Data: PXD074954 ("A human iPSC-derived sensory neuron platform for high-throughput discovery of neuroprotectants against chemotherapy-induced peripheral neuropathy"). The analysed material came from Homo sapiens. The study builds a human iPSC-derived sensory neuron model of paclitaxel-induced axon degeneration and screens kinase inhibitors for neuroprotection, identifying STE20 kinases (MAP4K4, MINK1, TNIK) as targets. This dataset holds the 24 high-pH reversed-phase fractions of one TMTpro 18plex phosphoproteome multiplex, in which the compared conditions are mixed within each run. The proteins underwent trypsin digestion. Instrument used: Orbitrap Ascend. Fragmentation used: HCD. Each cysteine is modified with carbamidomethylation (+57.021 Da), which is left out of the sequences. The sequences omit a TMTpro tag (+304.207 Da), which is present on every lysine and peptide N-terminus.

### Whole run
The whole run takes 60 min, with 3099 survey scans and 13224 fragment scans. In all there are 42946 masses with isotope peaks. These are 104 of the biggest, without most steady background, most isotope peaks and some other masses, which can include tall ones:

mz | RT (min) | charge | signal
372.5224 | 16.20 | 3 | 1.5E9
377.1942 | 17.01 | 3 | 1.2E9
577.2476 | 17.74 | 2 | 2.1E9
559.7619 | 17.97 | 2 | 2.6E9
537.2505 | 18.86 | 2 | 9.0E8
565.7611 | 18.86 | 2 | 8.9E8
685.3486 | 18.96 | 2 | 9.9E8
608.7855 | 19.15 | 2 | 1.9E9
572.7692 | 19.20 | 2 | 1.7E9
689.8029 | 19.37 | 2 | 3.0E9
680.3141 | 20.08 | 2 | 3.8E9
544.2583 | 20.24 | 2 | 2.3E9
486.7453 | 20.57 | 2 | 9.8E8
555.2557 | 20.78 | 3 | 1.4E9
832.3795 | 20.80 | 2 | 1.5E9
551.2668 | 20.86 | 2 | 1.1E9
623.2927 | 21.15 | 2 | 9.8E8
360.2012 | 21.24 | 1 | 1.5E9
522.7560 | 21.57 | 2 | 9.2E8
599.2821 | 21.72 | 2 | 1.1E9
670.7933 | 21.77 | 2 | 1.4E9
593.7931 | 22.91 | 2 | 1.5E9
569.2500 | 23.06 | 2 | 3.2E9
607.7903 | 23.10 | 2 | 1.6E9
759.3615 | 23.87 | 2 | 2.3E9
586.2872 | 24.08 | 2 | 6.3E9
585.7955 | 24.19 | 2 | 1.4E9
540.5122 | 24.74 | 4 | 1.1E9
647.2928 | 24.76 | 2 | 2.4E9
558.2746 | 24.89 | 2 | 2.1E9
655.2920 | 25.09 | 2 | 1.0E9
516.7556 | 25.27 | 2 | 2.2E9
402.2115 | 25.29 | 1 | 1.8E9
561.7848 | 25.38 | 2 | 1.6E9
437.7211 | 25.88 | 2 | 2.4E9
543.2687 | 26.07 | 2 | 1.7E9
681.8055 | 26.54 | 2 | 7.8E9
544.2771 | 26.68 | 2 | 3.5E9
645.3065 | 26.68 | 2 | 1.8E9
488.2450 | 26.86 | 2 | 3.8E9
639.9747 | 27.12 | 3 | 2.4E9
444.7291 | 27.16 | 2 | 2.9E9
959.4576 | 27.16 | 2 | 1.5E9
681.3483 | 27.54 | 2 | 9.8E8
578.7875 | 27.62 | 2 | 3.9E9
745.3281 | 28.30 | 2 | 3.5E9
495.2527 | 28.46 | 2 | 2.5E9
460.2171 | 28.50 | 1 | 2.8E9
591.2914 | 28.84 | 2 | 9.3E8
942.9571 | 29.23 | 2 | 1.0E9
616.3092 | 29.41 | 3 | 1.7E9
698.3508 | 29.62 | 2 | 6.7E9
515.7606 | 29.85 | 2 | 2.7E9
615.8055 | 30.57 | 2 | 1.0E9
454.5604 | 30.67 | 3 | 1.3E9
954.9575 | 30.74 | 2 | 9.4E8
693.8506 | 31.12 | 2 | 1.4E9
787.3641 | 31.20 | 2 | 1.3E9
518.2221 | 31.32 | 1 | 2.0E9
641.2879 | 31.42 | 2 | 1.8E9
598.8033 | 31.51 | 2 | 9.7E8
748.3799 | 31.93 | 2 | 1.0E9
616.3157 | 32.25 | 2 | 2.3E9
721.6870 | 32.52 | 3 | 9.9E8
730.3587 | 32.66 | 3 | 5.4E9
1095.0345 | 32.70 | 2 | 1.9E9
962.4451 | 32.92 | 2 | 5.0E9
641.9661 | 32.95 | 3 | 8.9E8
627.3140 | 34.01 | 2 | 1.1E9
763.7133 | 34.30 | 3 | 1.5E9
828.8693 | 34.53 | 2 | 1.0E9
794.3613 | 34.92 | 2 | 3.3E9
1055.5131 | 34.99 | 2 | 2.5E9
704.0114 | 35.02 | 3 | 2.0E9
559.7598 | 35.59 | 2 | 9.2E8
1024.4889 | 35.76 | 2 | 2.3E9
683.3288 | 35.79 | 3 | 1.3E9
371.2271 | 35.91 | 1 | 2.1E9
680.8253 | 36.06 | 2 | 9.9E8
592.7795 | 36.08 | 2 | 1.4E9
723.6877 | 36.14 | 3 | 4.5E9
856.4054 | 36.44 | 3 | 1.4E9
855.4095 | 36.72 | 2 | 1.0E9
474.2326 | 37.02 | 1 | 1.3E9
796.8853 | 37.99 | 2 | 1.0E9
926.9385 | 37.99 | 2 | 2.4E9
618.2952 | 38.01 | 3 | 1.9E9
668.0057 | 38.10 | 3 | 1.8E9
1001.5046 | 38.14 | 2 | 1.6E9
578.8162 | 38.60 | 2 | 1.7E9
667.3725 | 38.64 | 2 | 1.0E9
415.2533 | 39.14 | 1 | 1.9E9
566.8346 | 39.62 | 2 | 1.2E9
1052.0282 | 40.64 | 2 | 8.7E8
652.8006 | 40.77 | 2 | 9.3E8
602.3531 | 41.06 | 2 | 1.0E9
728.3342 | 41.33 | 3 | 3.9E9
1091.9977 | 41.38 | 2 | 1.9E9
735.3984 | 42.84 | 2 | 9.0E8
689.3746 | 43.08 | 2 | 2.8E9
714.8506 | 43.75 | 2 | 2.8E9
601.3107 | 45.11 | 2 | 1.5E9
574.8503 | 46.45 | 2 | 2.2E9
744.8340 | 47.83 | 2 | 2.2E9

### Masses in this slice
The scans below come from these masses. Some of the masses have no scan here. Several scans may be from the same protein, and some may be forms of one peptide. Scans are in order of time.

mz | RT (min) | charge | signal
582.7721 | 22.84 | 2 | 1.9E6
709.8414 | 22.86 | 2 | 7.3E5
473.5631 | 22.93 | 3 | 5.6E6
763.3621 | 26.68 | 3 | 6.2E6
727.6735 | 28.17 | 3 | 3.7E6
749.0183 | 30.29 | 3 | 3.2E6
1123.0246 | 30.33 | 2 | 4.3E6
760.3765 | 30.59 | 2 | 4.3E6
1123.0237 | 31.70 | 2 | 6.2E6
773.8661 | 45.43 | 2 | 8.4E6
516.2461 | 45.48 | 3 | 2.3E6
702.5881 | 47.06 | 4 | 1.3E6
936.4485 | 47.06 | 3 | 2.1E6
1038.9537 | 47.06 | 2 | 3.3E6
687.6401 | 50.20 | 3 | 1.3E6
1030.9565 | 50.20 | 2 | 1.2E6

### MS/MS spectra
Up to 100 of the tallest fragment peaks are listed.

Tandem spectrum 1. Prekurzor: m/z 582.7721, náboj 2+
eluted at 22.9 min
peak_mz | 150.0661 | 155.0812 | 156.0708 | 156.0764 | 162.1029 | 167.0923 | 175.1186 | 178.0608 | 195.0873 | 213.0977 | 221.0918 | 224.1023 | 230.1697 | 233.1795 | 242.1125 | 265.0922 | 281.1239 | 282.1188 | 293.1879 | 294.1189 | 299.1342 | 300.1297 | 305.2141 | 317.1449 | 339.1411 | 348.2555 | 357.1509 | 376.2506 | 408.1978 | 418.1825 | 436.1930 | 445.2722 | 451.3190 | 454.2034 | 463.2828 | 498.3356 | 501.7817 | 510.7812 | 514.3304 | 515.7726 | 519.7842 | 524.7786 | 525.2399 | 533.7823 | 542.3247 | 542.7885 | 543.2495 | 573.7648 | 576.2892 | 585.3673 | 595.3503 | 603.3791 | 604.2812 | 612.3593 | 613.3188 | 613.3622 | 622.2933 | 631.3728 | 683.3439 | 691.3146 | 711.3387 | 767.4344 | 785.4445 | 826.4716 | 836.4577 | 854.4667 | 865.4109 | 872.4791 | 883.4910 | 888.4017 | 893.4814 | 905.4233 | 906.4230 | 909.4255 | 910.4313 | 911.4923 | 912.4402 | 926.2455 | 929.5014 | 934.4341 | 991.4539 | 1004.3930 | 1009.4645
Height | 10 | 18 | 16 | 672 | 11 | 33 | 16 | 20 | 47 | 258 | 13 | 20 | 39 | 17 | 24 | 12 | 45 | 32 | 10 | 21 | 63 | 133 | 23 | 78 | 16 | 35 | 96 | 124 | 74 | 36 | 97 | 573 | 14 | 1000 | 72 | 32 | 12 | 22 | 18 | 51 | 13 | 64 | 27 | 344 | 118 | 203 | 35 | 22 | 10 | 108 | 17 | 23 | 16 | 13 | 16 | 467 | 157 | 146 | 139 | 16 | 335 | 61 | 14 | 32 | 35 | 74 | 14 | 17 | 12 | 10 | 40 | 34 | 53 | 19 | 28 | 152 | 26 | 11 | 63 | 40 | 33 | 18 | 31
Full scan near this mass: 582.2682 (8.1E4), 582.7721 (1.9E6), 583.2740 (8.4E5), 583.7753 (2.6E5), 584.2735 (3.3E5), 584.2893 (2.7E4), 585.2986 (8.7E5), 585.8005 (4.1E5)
What each peak is: 156.0764 (y1); 213.0977 (y2); 300.1297 (y3); 357.1509 (y4); 454.2034 (y5); 525.2399 (y6); 622.2933 (y7); 376.2506 (b1); 543.2495 (b2); 711.3387 (b4); 865.4109 (b6); 1009.4645 (b8); 195.0873 (y2-H2O); 282.1188 (y3-H2O); 339.1411 (y4-H2O); 436.1930 (y5-H2O); 604.2812 (y7-H2O); 691.3146 (y8-H3PO4); 445.2722 (b2-H3PO4); 542.3247 (b3-H3PO4); 613.3622 (b4-H3PO4); 767.4344 (b6-H3PO4); 854.4667 (b7-H3PO4); 934.4341 (b7-H2O); 911.4923 (b8-H3PO4); 991.4539 (b8-H2O); 348.2555 (a1); 683.3439 (a4); 533.7823 (precursor-H3PO4^2+); 573.7648 (precursor-H2O^2+); 155.0812 (internal-PG); 224.1023 (internal-PGS-H2O); 242.1125 (internal-PGS); 299.1342 (internal-PGSG); 305.2141 (intact tag)
Best hit: AS[+79.9663]PAPGSGH [0.99]
Source protein: Mitochondrial import receptor subunit TOM70 (TOMM70, O94826)

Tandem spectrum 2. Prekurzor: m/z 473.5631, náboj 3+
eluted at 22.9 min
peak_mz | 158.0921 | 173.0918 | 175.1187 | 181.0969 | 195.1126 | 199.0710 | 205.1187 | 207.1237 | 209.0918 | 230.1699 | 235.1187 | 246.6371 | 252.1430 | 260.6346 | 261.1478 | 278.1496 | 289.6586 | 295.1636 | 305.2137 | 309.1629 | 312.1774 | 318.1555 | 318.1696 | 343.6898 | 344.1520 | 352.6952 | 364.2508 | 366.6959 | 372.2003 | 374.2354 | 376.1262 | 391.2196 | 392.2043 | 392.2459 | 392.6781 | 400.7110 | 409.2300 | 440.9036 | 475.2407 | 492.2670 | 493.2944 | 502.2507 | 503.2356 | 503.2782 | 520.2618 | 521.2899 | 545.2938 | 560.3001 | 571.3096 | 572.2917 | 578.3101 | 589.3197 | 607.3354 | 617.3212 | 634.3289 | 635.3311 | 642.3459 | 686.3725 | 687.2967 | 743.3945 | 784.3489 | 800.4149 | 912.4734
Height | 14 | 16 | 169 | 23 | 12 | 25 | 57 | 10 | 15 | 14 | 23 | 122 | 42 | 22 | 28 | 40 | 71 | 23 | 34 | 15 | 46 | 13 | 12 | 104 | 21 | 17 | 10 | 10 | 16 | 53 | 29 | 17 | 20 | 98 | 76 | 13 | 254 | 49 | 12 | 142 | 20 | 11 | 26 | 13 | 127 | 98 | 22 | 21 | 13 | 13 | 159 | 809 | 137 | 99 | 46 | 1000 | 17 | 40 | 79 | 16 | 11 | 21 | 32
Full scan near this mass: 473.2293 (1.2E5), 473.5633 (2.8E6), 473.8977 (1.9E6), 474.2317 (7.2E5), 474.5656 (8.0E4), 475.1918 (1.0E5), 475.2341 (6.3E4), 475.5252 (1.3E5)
What each peak is: 175.1187 (y1); 312.1774 (y2); 409.2300 (y3); 205.1187 (y3^2+); 687.2967 (y5); 344.1520 (y5^2+); 784.3489 (y6); 392.6781 (y6^2+); 392.2459 (b1); 521.2899 (b2); 578.3101 (b3); 635.3311 (b4); 158.0921 (y1-NH3); 391.2196 (y3-H2O); 392.2043 (y3-NH3); 492.2670 (y4-H3PO4); 246.6371 (y4-H3PO4^2+); 589.3197 (y5-H3PO4); 295.1636 (y5-H3PO4^2+); 686.3725 (y6-H3PO4); 343.6898 (y6-H3PO4^2+); 743.3945 (y7-H3PO4); 372.2003 (y7-H3PO4^2+); 800.4149 (y8-H3PO4); 400.7110 (y8-H3PO4^2+); 503.2782 (b2-H2O); 560.3001 (b3-H2O); 617.3212 (b4-H2O); 912.4734 (b7-H3PO4); 364.2508 (a1); 493.2944 (a2); 607.3354 (a4); 440.9036 (precursor-H3PO4^3+); 195.1126 (internal-PP); 207.1237 (internal-PH-CO); 235.1187 (internal-PH); 376.1262 (internal-PPT[+79.9663]); 305.2137 (intact tag)
Best hit: SEGGPPT[+79.9663]PHR [0.99]
Source protein: Palmitoyltransferase ZDHHC8 (ZDHHC8, Q9ULC8)

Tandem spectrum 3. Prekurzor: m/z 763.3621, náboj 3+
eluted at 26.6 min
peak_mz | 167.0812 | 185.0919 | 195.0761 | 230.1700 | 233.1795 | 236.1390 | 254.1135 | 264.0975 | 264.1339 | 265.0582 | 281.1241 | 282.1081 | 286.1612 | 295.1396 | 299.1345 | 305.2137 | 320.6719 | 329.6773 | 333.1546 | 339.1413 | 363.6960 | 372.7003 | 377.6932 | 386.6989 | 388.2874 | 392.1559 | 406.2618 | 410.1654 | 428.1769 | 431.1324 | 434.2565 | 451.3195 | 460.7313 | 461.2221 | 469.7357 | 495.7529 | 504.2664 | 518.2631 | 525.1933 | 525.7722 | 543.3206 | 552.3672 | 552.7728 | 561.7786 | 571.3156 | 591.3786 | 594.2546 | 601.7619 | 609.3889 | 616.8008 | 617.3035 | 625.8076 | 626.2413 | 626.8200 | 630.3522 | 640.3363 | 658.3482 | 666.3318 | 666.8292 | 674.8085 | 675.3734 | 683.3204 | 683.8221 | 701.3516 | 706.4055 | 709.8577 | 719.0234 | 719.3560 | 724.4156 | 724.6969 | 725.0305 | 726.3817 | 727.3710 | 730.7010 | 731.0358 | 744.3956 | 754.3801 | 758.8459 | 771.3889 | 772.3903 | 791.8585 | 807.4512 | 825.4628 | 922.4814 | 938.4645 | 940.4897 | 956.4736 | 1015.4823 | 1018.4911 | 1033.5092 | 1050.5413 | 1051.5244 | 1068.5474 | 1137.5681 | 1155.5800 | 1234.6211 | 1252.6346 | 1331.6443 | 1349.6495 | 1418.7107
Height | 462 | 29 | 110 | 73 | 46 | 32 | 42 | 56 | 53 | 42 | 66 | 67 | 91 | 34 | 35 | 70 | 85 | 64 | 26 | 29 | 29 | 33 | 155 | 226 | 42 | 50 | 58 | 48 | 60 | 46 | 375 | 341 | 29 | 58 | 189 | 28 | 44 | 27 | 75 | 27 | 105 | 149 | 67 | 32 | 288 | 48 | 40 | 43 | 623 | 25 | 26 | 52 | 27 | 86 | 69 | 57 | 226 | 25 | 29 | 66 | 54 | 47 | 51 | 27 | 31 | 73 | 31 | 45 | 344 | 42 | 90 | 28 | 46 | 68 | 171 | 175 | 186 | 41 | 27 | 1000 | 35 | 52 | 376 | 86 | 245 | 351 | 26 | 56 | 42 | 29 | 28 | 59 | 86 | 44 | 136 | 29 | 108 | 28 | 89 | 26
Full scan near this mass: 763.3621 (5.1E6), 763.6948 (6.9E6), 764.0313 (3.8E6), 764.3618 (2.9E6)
What each peak is: 451.3195 (y1); 552.3672 (y2); 609.3889 (y3); 724.4156 (y4); 825.4628 (y5); 940.4897 (y6); 1068.5474 (y7); 1155.5800 (y8); 1252.6346 (y9); 626.8200 (y9^2+); 758.8459 (y11^2+); 434.2565 (b1); 571.3156 (b2); 286.1612 (b2^2+); 658.3482 (b3); 329.6773 (b3^2+); 772.3903 (b4); 386.6989 (b4^2+); 591.3786 (y3-H2O); 706.4055 (y4-H2O); 807.4512 (y5-H2O); 922.4814 (y6-H2O); 1050.5413 (y7-H2O); 1051.5244 (y7-NH3); 525.7722 (y7-H2O^2+); 1137.5681 (y8-H2O); 1234.6211 (y9-H2O); 1418.7107 (y11-H3PO4); 709.8577 (y11-H3PO4^2+); 640.3363 (b3-H2O); 320.6719 (b3-H2O^2+); 754.3801 (b4-H2O); 377.6932 (b4-H2O^2+); 938.4645 (b6-H3PO4); 469.7357 (b6-H3PO4^2+); 518.2631 (b7-H3PO4^2+); 561.7786 (b8-H3PO4^2+); 601.7619 (b8-H2O^2+); 625.8076 (b9-H3PO4^2+); 683.3204 (b10-H3PO4^2+); 406.2618 (a1); 543.3206 (a2); 630.3522 (a3); 744.3956 (a4); 730.7010 (precursor-H3PO4^3+); 167.0812 (internal-PS-H2O); 185.0919 (internal-PS); 265.0582 (internal-PS[+79.9663]); 281.1241 (internal-SNP-H2O); 299.1345 (internal-SNP); 339.1413 (internal-HSN); 428.1769 (internal-PSQD); 305.2137 (intact tag); 683.8221 (b10-H3PO4^2+ isotope); 731.0358 (precursor-H3PO4^3+ isotope)
Best hit: EHSNPS[+79.9663]PSQDTDGTK [0.99]
Source protein: Signal-induced proliferation-associated 1-like protein 3 (SIPA1L3, O60292)

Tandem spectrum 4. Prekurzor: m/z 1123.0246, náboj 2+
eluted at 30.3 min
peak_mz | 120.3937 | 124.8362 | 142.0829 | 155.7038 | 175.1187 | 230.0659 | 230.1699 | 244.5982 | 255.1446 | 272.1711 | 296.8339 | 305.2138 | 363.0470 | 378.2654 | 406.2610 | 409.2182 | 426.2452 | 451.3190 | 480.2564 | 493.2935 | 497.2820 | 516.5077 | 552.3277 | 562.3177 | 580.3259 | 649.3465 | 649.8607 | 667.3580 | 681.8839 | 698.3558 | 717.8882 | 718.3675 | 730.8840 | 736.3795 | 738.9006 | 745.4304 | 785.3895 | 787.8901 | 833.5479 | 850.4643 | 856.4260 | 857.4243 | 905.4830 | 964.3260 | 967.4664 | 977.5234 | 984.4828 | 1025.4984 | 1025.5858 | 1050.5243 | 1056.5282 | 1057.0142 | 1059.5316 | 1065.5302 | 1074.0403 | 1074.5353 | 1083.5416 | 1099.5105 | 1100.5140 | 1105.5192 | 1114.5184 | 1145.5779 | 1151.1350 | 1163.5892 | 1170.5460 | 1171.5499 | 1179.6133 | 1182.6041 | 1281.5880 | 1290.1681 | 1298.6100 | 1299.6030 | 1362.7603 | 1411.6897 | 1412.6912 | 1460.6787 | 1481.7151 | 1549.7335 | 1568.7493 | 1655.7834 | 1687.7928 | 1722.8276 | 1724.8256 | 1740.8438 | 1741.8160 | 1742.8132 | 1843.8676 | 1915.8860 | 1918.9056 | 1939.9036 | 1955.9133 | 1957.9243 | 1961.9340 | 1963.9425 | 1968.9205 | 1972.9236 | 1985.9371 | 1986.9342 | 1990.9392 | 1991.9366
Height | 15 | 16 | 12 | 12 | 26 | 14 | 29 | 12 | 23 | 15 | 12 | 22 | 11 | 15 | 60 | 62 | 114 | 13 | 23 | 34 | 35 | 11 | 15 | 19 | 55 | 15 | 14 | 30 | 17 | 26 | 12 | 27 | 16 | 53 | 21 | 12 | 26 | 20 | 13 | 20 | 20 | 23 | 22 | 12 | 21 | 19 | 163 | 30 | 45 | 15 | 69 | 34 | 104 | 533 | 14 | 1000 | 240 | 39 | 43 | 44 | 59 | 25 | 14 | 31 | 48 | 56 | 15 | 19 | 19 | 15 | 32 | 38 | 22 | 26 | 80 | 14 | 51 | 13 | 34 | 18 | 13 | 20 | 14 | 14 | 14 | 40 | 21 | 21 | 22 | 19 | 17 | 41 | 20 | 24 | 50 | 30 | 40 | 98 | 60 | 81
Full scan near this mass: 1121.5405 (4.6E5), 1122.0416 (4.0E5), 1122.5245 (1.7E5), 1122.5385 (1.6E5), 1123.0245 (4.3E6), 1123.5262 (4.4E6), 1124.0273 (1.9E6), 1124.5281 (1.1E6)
What each peak is: 175.1187 (y1); 272.1711 (y2); 426.2452 (y4); 497.2820 (y5); 698.3558 (y7); 785.3895 (y8); 856.4260 (y9); 984.4828 (y10); 1099.5105 (y11); 1170.5460 (y12); 1298.6100 (y13); 1411.6897 (y14); 406.2610 (b1); 493.2935 (b2); 580.3259 (b3); 667.3580 (b4); 255.1446 (y2-NH3); 409.2182 (y4-NH3); 480.2564 (y5-NH3); 967.4664 (y10-NH3); 1281.5880 (y13-NH3); 1741.8160 (y18-H3PO4); 562.3177 (b3-H2O); 649.3465 (b4-H2O); 736.3795 (b5-H3PO4); 977.5234 (b7-H3PO4); 1163.5892 (b9-H3PO4); 378.2654 (a1); 552.3277 (a3); 1074.0403 (precursor-H3PO4^2+); 1114.5184 (precursor-NH3^2+); 305.2138 (intact tag); 1100.5140 (y11 isotope); 1171.5499 (y12 isotope); 1299.6030 (y13 isotope)
Best hit: TSSSS[+79.9663]LQADQASSNAPGPR [0.95]
Source protein: Palmitoyltransferase ZDHHC8 (ZDHHC8, Q9ULC8)

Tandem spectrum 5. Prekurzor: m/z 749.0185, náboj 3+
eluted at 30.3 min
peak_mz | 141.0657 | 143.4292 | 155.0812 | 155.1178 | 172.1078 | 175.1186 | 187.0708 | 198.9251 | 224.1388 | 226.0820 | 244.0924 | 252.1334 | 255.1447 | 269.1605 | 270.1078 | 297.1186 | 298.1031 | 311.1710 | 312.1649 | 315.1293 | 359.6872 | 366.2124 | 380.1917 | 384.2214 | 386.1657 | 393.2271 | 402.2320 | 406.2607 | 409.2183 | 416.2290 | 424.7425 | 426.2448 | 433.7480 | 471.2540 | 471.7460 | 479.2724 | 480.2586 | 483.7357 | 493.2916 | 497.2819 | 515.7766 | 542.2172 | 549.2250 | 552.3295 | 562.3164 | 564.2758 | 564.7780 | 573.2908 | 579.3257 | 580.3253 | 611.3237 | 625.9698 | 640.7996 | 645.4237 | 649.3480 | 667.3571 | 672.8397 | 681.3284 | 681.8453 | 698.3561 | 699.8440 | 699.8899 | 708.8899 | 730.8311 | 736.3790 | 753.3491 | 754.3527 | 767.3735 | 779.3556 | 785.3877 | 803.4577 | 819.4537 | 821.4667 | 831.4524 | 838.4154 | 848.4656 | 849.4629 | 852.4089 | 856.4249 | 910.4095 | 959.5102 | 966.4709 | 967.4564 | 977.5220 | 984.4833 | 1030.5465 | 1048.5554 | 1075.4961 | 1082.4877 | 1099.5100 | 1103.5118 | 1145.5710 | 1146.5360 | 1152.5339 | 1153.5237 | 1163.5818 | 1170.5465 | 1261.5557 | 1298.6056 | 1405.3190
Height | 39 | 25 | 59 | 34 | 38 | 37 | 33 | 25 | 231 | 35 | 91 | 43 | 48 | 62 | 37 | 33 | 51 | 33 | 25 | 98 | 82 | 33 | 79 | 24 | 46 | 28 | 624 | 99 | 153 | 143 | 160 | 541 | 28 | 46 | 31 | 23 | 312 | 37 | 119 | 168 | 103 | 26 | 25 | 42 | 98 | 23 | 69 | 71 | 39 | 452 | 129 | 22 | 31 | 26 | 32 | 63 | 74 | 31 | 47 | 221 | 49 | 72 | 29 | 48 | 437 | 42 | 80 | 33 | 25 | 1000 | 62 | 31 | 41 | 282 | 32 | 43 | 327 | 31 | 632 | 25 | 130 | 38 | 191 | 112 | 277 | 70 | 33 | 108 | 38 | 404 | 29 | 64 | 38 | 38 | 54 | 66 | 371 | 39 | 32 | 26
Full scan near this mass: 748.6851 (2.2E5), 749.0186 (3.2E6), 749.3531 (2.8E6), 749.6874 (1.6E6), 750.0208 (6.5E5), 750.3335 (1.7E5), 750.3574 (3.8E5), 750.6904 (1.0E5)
Same neutral mass as scan 4, at another charge and at about the same time. Shared peaks include that scan's y5, y7, y8, y9, y10, y11, y12 and y13.
What each peak is: 175.1186 (y1); 426.2448 (y4); 497.2819 (y5); 611.3237 (y6); 698.3561 (y7); 785.3877 (y8); 856.4249 (y9); 984.4833 (y10); 1099.5100 (y11); 1170.5465 (y12); 1298.6056 (y13); 406.2607 (b1); 493.2916 (b2); 580.3253 (b3); 667.3571 (b4); 1075.4961 (b7); 1146.5360 (b8); 1261.5557 (b9); 255.1447 (y2-NH3); 312.1649 (y3-NH3); 409.2183 (y4-NH3); 480.2586 (y5-NH3); 681.3284 (y7-NH3); 767.3735 (y8-H2O); 838.4154 (y9-H2O); 966.4709 (y10-H2O); 967.4564 (y10-NH3); 483.7357 (y10-H2O^2+); 1082.4877 (y11-NH3); 1152.5339 (y12-H2O); 1153.5237 (y12-NH3); 640.7996 (y13-H2O^2+); 562.3164 (b3-H2O); 649.3480 (b4-H2O); 736.3790 (b5-H3PO4); 849.4629 (b6-H3PO4); 977.5220 (b7-H3PO4); 1048.5554 (b8-H3PO4); 1163.5818 (b9-H3PO4); 552.3295 (a3); 155.0812 (internal-PG); 187.0708 (internal-AD); 244.0924 (internal-DQ); 252.1334 (internal-PGP); 315.1293 (internal-QAD); 386.1657 (internal-ADQA)
Best hit: TSSSS[+79.9663]LQADQASSNAPGPR [0.98]
Source protein: Palmitoyltransferase ZDHHC8 (ZDHHC8, Q9ULC8)

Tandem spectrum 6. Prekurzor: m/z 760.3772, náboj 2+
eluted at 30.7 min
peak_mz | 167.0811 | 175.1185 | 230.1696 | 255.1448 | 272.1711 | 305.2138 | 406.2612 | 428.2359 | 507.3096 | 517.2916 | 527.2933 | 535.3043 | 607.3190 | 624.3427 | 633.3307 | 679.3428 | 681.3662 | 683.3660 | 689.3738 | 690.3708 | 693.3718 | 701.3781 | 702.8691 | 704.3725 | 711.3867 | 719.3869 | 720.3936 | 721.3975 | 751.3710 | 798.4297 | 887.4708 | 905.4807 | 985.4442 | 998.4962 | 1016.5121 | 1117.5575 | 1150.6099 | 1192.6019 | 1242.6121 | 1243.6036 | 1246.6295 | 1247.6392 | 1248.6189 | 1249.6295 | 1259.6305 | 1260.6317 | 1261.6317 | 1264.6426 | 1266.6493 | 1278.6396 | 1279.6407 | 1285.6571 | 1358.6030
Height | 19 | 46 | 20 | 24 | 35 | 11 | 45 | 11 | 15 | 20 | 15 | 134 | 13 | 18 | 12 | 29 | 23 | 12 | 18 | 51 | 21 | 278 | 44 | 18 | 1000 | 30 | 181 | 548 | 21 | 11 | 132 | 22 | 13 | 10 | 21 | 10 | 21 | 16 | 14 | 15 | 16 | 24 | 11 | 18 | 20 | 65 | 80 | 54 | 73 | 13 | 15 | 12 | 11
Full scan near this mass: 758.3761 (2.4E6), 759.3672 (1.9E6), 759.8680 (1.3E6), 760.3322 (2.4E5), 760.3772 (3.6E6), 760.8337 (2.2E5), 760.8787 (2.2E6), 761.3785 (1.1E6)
What each peak is: 175.1185 (y1); 272.1711 (y2); 527.2933 (y5); 624.3427 (y6); 721.3975 (y7); 985.4442 (y9); 406.2612 (b1); 535.3043 (b2); 255.1448 (y2-NH3); 607.3190 (y6-NH3); 704.3725 (y7-NH3); 887.4708 (y9-H3PO4); 1016.5121 (y10-H3PO4); 517.2916 (b2-H2O); 701.3781 (b4-H3PO4); 798.4297 (b5-H3PO4); 1150.6099 (b9-H3PO4); 507.3096 (a2); 711.3867 (precursor-H3PO4^2+); 751.3710 (precursor-H2O^2+); 305.2138 (intact tag)
Best hit: TEPS[+79.9663]PPPSAPR [0.99]
Source protein: Dual specificity testis-specific protein kinase 1 (TESK1, Q15569)

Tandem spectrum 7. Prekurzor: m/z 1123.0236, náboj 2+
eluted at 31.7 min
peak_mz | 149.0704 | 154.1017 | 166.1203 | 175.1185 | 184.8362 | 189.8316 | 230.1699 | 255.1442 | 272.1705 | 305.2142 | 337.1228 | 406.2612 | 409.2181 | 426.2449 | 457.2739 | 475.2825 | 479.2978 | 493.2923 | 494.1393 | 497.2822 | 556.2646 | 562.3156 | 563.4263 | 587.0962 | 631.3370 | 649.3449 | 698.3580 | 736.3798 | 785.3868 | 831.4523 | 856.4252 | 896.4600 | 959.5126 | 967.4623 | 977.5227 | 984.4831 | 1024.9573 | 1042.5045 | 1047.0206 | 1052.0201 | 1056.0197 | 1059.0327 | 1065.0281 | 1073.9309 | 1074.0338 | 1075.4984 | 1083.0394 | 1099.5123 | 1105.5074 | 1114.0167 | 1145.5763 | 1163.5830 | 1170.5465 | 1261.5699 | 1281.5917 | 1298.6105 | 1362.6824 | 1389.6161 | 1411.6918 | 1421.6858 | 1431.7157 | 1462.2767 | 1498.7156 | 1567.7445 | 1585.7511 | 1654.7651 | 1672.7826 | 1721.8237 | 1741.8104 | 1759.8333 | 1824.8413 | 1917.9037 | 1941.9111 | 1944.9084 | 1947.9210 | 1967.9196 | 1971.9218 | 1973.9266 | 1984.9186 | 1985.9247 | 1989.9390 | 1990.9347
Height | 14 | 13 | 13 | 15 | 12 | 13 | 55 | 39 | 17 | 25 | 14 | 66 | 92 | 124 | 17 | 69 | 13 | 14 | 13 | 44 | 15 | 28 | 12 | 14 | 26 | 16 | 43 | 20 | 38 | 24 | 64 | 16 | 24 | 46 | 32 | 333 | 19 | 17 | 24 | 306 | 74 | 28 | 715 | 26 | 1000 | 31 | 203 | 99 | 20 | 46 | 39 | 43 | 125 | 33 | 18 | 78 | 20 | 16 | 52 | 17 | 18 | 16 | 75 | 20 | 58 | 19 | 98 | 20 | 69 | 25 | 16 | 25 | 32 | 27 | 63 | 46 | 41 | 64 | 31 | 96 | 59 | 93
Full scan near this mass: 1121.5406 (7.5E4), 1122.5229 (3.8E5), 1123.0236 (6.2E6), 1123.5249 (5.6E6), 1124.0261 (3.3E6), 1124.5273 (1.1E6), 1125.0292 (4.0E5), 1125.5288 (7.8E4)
Same neutral mass as scan 5, at another charge. A modification may sit on another residue here, which would move the fragments between the two sites. Recurring here: scan 5's y5, y7, y8, y9, y10, y11, y12 and y13.
What each peak is: 175.1185 (y1); 272.1705 (y2); 426.2449 (y4); 497.2822 (y5); 698.3580 (y7); 785.3868 (y8); 856.4252 (y9); 984.4831 (y10); 1099.5123 (y11); 1170.5465 (y12); 1298.6105 (y13); 1411.6918 (y14); 1498.7156 (y15); 1585.7511 (y16); 406.2612 (b1); 493.2923 (b2); 1075.4984 (b7); 1261.5699 (b9); 1389.6161 (b10); 255.1442 (y2-NH3); 409.2181 (y4-NH3); 967.4623 (y10-NH3); 1281.5917 (y13-NH3); 1567.7445 (y16-H2O); 1654.7651 (y17-H3PO4); 1741.8104 (y18-H3PO4); 475.2825 (b2-H2O); 562.3156 (b3-H3PO4); 649.3449 (b4-H3PO4); 736.3798 (b5-H3PO4); 977.5227 (b7-H3PO4); 1163.5830 (b9-H3PO4); 1362.6824 (b11-H3PO4); 1721.8237 (b15-H3PO4); 1074.0338 (precursor-H3PO4^2+); 1114.0167 (precursor-H2O^2+); 305.2142 (intact tag)
Best hit: TSS[+79.9663]SSLQADQASSNAPGPR [0.55] / TS[+79.9663]SSSLQADQASSNAPGPR [0.30] / TSSS[+79.9663]SLQADQASSNAPGPR [0.10]
Localization is not certain.
Source protein: Palmitoyltransferase ZDHHC8 (ZDHHC8, Q9ULC8)

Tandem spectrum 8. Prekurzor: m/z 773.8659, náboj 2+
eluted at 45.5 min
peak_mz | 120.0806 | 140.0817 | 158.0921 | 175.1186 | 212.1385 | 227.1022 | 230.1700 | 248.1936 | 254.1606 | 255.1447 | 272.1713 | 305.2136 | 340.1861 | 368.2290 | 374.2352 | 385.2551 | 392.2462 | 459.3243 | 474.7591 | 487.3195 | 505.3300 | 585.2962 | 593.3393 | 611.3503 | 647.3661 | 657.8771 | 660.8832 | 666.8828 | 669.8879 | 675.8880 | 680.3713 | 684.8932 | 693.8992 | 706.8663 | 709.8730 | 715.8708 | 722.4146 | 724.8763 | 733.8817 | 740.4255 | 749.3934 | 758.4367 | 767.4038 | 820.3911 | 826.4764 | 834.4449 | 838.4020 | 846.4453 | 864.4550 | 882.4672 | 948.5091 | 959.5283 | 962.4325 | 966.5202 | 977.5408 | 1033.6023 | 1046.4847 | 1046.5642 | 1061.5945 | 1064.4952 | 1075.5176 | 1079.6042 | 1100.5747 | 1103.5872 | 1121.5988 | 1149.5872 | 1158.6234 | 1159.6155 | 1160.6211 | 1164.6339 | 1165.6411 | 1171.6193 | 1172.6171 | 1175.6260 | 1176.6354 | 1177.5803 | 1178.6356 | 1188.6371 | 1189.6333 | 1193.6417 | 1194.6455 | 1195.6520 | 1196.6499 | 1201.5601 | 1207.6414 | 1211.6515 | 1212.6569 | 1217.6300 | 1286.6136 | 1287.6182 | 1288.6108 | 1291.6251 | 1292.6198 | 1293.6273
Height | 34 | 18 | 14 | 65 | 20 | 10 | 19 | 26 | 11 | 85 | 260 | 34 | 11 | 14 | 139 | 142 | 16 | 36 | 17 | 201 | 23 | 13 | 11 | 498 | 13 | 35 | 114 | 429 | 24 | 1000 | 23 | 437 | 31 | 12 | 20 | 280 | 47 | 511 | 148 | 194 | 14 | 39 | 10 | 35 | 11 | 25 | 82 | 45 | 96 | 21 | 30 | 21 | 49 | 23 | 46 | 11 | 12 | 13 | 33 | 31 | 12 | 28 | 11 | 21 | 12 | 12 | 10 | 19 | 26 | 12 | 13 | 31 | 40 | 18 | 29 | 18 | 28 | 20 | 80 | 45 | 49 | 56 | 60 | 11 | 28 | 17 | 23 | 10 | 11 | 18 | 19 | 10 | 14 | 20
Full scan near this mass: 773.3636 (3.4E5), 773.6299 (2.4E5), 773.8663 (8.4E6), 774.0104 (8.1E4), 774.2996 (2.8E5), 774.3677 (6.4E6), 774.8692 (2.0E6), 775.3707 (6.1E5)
What each peak is: 175.1186 (y1); 272.1713 (y2); 385.2551 (y3); 611.3503 (y5); 962.4325 (y8); 1075.5176 (y9); 585.2962 (b2); 158.0921 (y1-NH3); 254.1606 (y2-H2O); 255.1447 (y2-NH3); 368.2290 (y3-NH3); 593.3393 (y5-H2O); 680.3713 (y6-H3PO4); 767.4038 (y7-H3PO4); 864.4550 (y8-H3PO4); 977.5408 (y9-H3PO4); 487.3195 (b2-H3PO4); 838.4020 (b5-H3PO4); 1064.4952 (b7-H3PO4); 1177.5803 (b8-H3PO4); 724.8763 (precursor-H3PO4^2+); 340.1861 (internal-PEL); 305.2136 (intact tag)
Best hit: S[+79.9663]LPSS[+79.9663]PELPR [0.95]
Source protein: Dual specificity testis-specific protein kinase 1 (TESK1, Q15569)

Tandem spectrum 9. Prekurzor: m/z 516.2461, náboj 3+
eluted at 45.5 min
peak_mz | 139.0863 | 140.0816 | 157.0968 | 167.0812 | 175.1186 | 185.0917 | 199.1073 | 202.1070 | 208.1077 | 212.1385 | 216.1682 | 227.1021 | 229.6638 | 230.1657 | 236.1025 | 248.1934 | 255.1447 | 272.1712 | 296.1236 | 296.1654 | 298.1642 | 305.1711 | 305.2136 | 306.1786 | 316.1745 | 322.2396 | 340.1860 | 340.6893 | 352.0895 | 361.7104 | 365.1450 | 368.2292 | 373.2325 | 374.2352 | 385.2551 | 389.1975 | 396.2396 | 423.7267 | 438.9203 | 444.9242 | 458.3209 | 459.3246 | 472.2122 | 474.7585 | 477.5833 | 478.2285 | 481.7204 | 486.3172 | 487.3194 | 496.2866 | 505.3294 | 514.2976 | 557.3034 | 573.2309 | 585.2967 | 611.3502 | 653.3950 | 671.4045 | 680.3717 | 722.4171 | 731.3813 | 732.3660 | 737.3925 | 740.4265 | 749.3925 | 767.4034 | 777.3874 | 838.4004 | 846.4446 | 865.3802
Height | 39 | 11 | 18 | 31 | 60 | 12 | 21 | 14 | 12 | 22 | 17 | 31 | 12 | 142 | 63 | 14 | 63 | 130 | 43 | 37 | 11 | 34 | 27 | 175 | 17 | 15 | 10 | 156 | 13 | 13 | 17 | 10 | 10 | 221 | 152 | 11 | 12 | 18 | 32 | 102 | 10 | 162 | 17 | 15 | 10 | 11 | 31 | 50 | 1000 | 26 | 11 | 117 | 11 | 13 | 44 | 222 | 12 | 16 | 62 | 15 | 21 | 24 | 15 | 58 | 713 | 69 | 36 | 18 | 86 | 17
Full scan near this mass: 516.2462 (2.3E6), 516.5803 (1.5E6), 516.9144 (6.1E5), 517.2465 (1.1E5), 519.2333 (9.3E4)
Same neutral mass as scan 8, at another charge and at about the same time. The peaks in common include that scan's b2, y1, y2, y3 and y5.
What each peak is: 175.1186 (y1); 272.1712 (y2); 385.2551 (y3); 514.2976 (y4); 611.3502 (y5); 306.1786 (y5^2+); 865.3802 (y7); 481.7204 (y8^2+); 472.2122 (b1); 585.2967 (b2); 255.1447 (y2-NH3); 368.2292 (y3-NH3); 496.2866 (y4-H2O); 680.3717 (y6-H3PO4); 340.6893 (y6-H3PO4^2+); 767.4034 (y7-H3PO4); 487.3194 (b2-H3PO4); 671.4045 (b4-H3PO4); 838.4004 (b5-H3PO4); 557.3034 (a2); 157.0968 (internal-PS-CO); 167.0812 (internal-PS-H2O); 185.0917 (internal-PS); 199.1073 (internal-PE-CO); 227.1021 (internal-PE); 340.1860 (internal-PEL); 352.0895 (internal-PSS[+79.9663]); 305.2136 (intact tag)
Best hit: S[+79.9663]LPSS[+79.9663]PELPR [0.99]
Source protein: Dual specificity testis-specific protein kinase 1 (TESK1, Q15569)

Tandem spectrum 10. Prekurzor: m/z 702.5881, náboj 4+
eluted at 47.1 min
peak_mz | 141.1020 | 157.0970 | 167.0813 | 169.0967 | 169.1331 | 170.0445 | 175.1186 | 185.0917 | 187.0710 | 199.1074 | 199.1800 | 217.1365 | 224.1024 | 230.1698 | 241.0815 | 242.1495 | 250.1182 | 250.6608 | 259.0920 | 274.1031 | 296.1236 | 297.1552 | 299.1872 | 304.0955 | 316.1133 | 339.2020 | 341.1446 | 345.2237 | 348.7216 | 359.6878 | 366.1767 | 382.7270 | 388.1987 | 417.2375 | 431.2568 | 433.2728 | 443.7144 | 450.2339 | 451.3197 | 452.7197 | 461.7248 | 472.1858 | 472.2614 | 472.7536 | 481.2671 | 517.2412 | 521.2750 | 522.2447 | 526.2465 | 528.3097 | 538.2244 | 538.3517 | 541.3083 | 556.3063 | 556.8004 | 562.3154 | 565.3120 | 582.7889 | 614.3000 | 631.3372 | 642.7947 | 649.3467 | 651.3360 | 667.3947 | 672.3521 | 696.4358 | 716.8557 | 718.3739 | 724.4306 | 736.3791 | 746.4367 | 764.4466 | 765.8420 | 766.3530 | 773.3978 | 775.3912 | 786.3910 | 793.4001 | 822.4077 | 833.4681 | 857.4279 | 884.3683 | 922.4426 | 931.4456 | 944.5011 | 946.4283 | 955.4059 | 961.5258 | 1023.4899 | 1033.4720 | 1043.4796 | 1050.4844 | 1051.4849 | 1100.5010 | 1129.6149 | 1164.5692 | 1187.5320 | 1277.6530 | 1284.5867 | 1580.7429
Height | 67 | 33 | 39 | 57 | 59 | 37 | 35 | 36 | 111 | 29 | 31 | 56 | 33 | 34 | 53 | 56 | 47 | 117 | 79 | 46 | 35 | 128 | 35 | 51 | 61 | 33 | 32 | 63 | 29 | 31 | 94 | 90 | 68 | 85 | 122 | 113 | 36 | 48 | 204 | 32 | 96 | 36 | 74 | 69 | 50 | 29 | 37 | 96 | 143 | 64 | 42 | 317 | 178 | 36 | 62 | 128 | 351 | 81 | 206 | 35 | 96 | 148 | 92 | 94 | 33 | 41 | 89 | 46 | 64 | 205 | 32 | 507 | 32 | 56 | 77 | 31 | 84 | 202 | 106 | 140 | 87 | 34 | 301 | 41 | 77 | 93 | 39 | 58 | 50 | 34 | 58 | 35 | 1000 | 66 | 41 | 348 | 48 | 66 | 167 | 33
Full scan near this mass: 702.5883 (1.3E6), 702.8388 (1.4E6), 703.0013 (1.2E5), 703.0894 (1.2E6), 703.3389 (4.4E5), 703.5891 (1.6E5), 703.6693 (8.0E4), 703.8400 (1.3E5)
What each peak is: 451.3197 (y1); 538.3517 (y2); 667.3947 (y3); 764.4466 (y4); 382.7270 (y4^2+); 931.4456 (y5); 614.3000 (y8^2+); 765.8420 (y11^2+); 433.2728 (b1); 562.3154 (b2); 649.3467 (b3); 736.3791 (b4); 793.4001 (b5); 922.4426 (b6); 1051.4849 (b7); 1164.5692 (b8); 1277.6530 (b9); 1580.7429 (b12); 746.4367 (y4-H2O); 833.4681 (y5-H3PO4); 417.2375 (y5-H3PO4^2+); 961.5258 (y6-H3PO4); 481.2671 (y6-H3PO4^2+); 1129.6149 (y8-H3PO4); 565.3120 (y8-H3PO4^2+); 651.3360 (y10-H3PO4^2+); 716.8557 (y11-H3PO4^2+); 773.3978 (y12-H3PO4^2+); 631.3372 (b3-H2O); 718.3739 (b4-H2O); 775.3912 (b5-H2O); 1033.4720 (b7-H2O); 1023.4899 (a7); 141.1020 (internal-PA-CO); 169.0967 (internal-PA); 187.0710 (internal-GE); 241.0815 (internal-EE-H2O); 259.0920 (internal-EE); 274.1031 (internal-SGE); 297.1552 (internal-PAQ); 304.0955 (internal-MGD); 316.1133 (internal-GEE); 341.1446 (internal-GDPA)
Best hit: QESSGEEIIMGDPAQS[+79.9663]PESK [0.99]
Source protein: Zinc finger protein 629 (ZNF629, Q9UEG4)

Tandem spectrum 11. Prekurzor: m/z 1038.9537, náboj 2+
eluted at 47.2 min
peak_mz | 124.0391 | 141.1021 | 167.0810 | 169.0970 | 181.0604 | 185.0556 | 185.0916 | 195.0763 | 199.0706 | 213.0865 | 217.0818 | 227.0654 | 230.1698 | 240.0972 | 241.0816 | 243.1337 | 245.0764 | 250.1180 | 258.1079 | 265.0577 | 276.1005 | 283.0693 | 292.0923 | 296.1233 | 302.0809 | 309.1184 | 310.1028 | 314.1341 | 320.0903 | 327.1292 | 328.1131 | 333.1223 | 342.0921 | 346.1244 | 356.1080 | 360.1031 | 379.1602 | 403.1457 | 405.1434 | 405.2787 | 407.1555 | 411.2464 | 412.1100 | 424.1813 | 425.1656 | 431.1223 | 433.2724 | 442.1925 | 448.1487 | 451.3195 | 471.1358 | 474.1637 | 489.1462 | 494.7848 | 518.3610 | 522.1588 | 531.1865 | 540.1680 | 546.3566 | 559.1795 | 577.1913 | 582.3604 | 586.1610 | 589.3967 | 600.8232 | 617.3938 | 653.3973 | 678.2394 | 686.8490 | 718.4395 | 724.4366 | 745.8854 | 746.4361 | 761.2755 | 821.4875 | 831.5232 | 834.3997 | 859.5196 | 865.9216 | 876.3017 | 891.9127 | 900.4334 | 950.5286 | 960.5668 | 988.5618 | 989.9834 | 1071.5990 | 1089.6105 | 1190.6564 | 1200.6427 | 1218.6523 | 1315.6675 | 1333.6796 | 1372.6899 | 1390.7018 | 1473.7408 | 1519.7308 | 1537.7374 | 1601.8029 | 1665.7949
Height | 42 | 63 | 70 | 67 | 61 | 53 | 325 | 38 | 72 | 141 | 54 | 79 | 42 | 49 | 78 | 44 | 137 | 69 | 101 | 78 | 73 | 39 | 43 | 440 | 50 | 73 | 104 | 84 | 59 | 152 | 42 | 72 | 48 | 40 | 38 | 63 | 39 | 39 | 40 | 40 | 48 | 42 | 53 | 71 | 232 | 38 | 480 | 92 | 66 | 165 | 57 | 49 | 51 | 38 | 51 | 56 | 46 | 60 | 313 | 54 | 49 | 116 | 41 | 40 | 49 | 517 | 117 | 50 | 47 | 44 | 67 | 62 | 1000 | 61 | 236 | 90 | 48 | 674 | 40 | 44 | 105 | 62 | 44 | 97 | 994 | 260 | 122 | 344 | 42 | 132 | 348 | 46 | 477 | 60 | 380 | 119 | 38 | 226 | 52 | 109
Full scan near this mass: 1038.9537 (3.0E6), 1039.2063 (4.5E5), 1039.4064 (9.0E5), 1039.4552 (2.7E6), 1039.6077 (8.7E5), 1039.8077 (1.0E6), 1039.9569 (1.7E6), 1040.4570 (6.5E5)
What each peak is: 283.0693 (y2); 412.1100 (y3); 540.1680 (y4); 433.2724 (b1); 546.3566 (b2); 617.3938 (b3); 746.4361 (b4); 859.5196 (b5); 988.5618 (b6); 1089.6105 (b7); 1218.6523 (b8); 1333.6796 (b9); 1390.7018 (b10); 1537.7374 (b11); 1665.7949 (b12); 185.0916 (y2-H3PO4); 265.0577 (y2-H2O); 314.1341 (y3-H3PO4); 442.1925 (y4-H3PO4); 522.1588 (y4-H2O); 761.2755 (y7-H3PO4); 1071.5990 (b7-H2O); 1200.6427 (b8-H2O); 1315.6675 (b9-H2O); 1372.6899 (b10-H2O); 1473.7408 (b11-CH4SO); 1519.7308 (b11-H2O); 1601.8029 (b12-CH4SO); 405.2787 (a1); 518.3610 (a2); 589.3967 (a3); 718.4395 (a4); 831.5232 (a5); 960.5668 (a6); 1190.6564 (a8); 217.0818 (internal-ED-CO); 227.0654 (internal-ED-H2O); 240.0972 (internal-QE-H2O); 243.1337 (internal-EL); 245.0764 (internal-ED); 258.1079 (internal-QE); 276.1005 (internal-M[+15.9949]Q); 320.0903 (internal-DGM[+15.9949]); 328.1131 (internal-TED-H2O); 333.1223 (internal-GM[+15.9949]Q); 346.1244 (internal-TED); 403.1457 (internal-TEDG); 405.1434 (internal-M[+15.9949]QE); 448.1487 (internal-DGM[+15.9949]Q)
Best hit: QLAELETEDGM[+15.9949]QES[+79.9663]P [0.99]
Source protein: Myotubularin-related protein 9 (MTMR9, Q96QG7)

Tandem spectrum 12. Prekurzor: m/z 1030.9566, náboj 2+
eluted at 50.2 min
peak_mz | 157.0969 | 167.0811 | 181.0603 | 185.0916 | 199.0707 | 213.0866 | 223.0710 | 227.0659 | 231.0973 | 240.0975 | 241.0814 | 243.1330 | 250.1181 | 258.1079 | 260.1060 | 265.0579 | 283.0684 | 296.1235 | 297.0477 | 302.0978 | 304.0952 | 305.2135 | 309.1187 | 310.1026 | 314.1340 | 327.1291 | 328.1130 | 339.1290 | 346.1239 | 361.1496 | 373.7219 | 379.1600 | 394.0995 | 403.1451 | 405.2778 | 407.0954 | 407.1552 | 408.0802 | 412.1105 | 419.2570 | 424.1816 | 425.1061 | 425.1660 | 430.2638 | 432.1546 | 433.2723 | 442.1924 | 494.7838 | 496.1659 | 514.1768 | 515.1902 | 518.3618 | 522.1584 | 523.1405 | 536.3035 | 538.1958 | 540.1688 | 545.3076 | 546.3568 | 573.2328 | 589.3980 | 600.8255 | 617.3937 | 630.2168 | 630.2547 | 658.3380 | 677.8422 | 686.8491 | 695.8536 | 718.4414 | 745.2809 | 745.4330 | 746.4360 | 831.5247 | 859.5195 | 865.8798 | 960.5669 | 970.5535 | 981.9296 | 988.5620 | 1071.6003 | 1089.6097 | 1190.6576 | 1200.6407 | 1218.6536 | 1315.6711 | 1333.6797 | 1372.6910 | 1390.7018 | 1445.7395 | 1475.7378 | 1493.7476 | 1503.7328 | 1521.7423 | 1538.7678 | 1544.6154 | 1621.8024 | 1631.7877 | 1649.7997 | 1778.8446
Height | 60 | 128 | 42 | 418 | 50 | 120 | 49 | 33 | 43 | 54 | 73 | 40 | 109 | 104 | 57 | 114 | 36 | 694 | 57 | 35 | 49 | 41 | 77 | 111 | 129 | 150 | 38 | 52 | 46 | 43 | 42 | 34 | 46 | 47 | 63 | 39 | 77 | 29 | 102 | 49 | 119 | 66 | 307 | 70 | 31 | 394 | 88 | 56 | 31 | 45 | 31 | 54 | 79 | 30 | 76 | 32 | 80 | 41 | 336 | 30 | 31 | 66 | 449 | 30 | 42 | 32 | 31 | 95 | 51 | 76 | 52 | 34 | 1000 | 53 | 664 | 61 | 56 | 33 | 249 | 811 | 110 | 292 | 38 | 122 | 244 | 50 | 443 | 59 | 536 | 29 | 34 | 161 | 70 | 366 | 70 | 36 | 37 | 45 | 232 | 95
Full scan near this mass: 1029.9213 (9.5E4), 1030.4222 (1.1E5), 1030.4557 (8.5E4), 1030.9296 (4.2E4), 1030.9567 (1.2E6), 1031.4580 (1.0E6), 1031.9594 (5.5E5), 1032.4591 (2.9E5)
Relative to scan 11, the neutral mass is about 15.99 Da lighter. Shared peaks include that scan's b6, b7, b8, b9, b10, y2, y3 and y4. Moved by the same mass: scan 11's b11 to 1521.7423, b12 to 1649.7997.
What each peak is: 283.0684 (y2); 412.1105 (y3); 540.1688 (y4); 433.2723 (b1); 546.3568 (b2); 617.3937 (b3); 746.4360 (b4); 859.5195 (b5); 988.5620 (b6); 1089.6097 (b7); 1218.6536 (b8); 1333.6797 (b9); 1390.7018 (b10); 1521.7423 (b11); 1649.7997 (b12); 1778.8446 (b13); 185.0916 (y2-H3PO4); 265.0579 (y2-H2O); 314.1340 (y3-H3PO4); 394.0995 (y3-H2O); 442.1924 (y4-H3PO4); 522.1584 (y4-H2O); 523.1405 (y4-NH3); 573.2328 (y5-H3PO4); 630.2547 (y6-H3PO4); 745.2809 (y7-H3PO4); 970.5535 (b6-H2O); 1071.6003 (b7-H2O); 1200.6407 (b8-H2O); 1315.6711 (b9-H2O); 1372.6910 (b10-H2O); 1503.7328 (b11-H2O); 1631.7877 (b12-H2O); 405.2778 (a1); 518.3618 (a2); 589.3980 (a3); 718.4414 (a4); 831.5247 (a5); 960.5669 (a6); 1190.6576 (a8); 1493.7476 (a11); 1621.8024 (a12); 213.0866 (internal-ET-H2O); 231.0973 (internal-ET); 240.0975 (internal-QE-H2O); 243.1330 (internal-EL); 258.1079 (internal-QE); 260.1060 (internal-MQ); 297.0477 (internal-ES[+79.9663]); 302.0978 (internal-EDG); 304.0952 (internal-DGM); 328.1130 (internal-TED-H2O); 346.1239 (internal-TED); 403.1451 (internal-TEDG); 407.0954 (internal-QES[+79.9663]-H2O); 425.1061 (internal-QES[+79.9663]); 432.1546 (internal-DGMQ); 305.2135 (intact tag)
Best hit: QLAELETEDGMQES[+79.9663]P [0.99]
Source protein: Myotubularin-related protein 9 (MTMR9, Q96QG7)

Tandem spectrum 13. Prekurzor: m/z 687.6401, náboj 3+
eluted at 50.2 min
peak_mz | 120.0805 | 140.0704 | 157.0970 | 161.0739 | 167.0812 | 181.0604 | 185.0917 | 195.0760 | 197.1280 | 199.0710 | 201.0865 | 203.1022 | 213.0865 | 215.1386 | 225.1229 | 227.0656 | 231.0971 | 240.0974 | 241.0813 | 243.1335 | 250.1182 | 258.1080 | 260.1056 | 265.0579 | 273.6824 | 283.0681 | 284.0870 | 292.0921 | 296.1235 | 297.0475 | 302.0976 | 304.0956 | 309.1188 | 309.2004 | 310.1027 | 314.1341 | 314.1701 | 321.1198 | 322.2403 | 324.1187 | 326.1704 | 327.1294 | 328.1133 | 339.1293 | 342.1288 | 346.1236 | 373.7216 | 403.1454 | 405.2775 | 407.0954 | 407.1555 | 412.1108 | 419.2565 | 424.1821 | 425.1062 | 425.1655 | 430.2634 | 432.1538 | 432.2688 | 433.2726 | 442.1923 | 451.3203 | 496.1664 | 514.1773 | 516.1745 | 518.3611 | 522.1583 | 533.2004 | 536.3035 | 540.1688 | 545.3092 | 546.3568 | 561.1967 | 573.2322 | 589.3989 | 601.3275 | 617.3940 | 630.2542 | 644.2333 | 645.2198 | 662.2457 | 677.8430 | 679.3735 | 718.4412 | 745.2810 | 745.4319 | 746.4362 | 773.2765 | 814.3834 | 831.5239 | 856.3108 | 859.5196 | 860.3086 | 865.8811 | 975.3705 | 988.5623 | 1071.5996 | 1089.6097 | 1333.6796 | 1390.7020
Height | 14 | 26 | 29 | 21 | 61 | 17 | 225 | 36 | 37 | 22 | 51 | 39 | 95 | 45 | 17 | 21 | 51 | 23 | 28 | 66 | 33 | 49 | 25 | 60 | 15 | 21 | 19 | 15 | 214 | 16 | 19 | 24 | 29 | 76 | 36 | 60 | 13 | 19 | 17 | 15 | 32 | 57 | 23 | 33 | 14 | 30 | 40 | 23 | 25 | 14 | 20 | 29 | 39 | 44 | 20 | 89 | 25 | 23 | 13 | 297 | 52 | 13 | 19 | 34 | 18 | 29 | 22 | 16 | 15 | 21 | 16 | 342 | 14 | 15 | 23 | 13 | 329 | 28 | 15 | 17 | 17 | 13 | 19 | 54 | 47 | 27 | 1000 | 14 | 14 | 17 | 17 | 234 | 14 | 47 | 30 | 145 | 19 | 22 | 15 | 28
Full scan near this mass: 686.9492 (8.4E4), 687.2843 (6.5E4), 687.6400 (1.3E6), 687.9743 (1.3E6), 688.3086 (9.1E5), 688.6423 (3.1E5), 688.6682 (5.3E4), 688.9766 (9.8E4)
Same neutral mass as scan 12, in a different charge state and at about the same time. Recurring here: scan 12's b5, b6, b7, b9, b10, y2, y3 and y4.
What each peak is: 283.0681 (y2); 412.1108 (y3); 540.1688 (y4); 433.2726 (b1); 546.3568 (b2); 617.3940 (b3); 746.4362 (b4); 859.5196 (b5); 988.5623 (b6); 1089.6097 (b7); 1333.6796 (b9); 1390.7020 (b10); 185.0917 (y2-H3PO4); 265.0579 (y2-H2O); 314.1341 (y3-H3PO4); 442.1923 (y4-H3PO4); 522.1583 (y4-H2O); 573.2322 (y5-H3PO4); 630.2542 (y6-H3PO4); 745.2810 (y7-H3PO4); 975.3705 (y9-H3PO4); 1071.5996 (b7-H2O); 405.2775 (a1); 518.3611 (a2); 589.3989 (a3); 718.4412 (a4); 831.5239 (a5); 201.0865 (internal-AE); 203.1022 (internal-ET-CO); 213.0865 (internal-ET-H2O); 215.1386 (internal-EL-CO); 225.1229 (internal-EL-H2O); 231.0971 (internal-ET); 240.0974 (internal-QE-H2O); 243.1335 (internal-EL); 258.1080 (internal-QE); 260.1056 (internal-MQ); 284.0870 (internal-EDG-H2O); 297.0475 (internal-ES[+79.9663]); 302.0976 (internal-EDG); 304.0956 (internal-DGM); 314.1701 (internal-LAE); 328.1133 (internal-TED-H2O); 346.1236 (internal-TED); 403.1454 (internal-TEDG); 407.0954 (internal-QES[+79.9663]-H2O); 425.1062 (internal-QES[+79.9663]); 432.1538 (internal-DGMQ)
Best hit: QLAELETEDGMQES[+79.9663]P [0.99]
Source protein: Myotubularin-related protein 9 (MTMR9, Q96QG7)

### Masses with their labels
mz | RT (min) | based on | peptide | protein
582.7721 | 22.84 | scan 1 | AS[+79.9663]PAPGSGH | TOMM70
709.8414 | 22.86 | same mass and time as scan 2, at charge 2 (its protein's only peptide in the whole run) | SEGGPPT[+79.9663]PHR | ZDHHC8 (rests on one peptide)
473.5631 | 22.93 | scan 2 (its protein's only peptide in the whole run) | SEGGPPT[+79.9663]PHR | ZDHHC8 (rests on one peptide)
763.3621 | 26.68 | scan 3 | EHSNPS[+79.9663]PSQDTDGTK | SIPA1L3
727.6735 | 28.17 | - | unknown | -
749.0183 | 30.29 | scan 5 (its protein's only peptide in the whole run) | TSSSS[+79.9663]LQADQASSNAPGPR | ZDHHC8 (rests on one peptide)
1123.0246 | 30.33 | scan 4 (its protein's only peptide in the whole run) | TSSSS[+79.9663]LQADQASSNAPGPR | ZDHHC8 (rests on one peptide)
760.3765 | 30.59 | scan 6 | TEPS[+79.9663]PPPSAPR | TESK1
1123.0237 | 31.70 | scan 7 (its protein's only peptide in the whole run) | TSS[+79.9663]SSLQADQASSNAPGPR (site uncertain) | ZDHHC8 (rests on one peptide)
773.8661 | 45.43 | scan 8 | S[+79.9663]LPSS[+79.9663]PELPR | TESK1
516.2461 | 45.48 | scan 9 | S[+79.9663]LPSS[+79.9663]PELPR | TESK1
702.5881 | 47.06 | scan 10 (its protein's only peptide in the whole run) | QESSGEEIIMGDPAQS[+79.9663]PESK | ZNF629 (rests on one peptide)
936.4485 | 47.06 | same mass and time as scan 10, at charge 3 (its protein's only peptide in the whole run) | QESSGEEIIMGDPAQS[+79.9663]PESK | ZNF629 (rests on one peptide)
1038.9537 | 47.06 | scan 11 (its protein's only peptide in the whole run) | QLAELETEDGM[+15.9949]QES[+79.9663]P | MTMR9 (rests on one peptide)
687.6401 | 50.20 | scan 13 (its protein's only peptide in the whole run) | QLAELETEDGMQES[+79.9663]P | MTMR9 (rests on one peptide)
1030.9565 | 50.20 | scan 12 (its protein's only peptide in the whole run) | QLAELETEDGMQES[+79.9663]P | MTMR9 (rests on one peptide)

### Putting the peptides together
- Scans 2, 4, 5 and 7: 2 peptides of Palmitoyltransferase ZDHHC8 (ZDHHC8, Q9ULC8). These scans cover residues 453-462 and 641-659 of its 765 residues.
- Scans 6, 8 and 9: 2 peptides of Dual specificity testis-specific protein kinase 1 (TESK1, Q15569). These scans cover residues 437-446 and 550-560 of its 626 residues.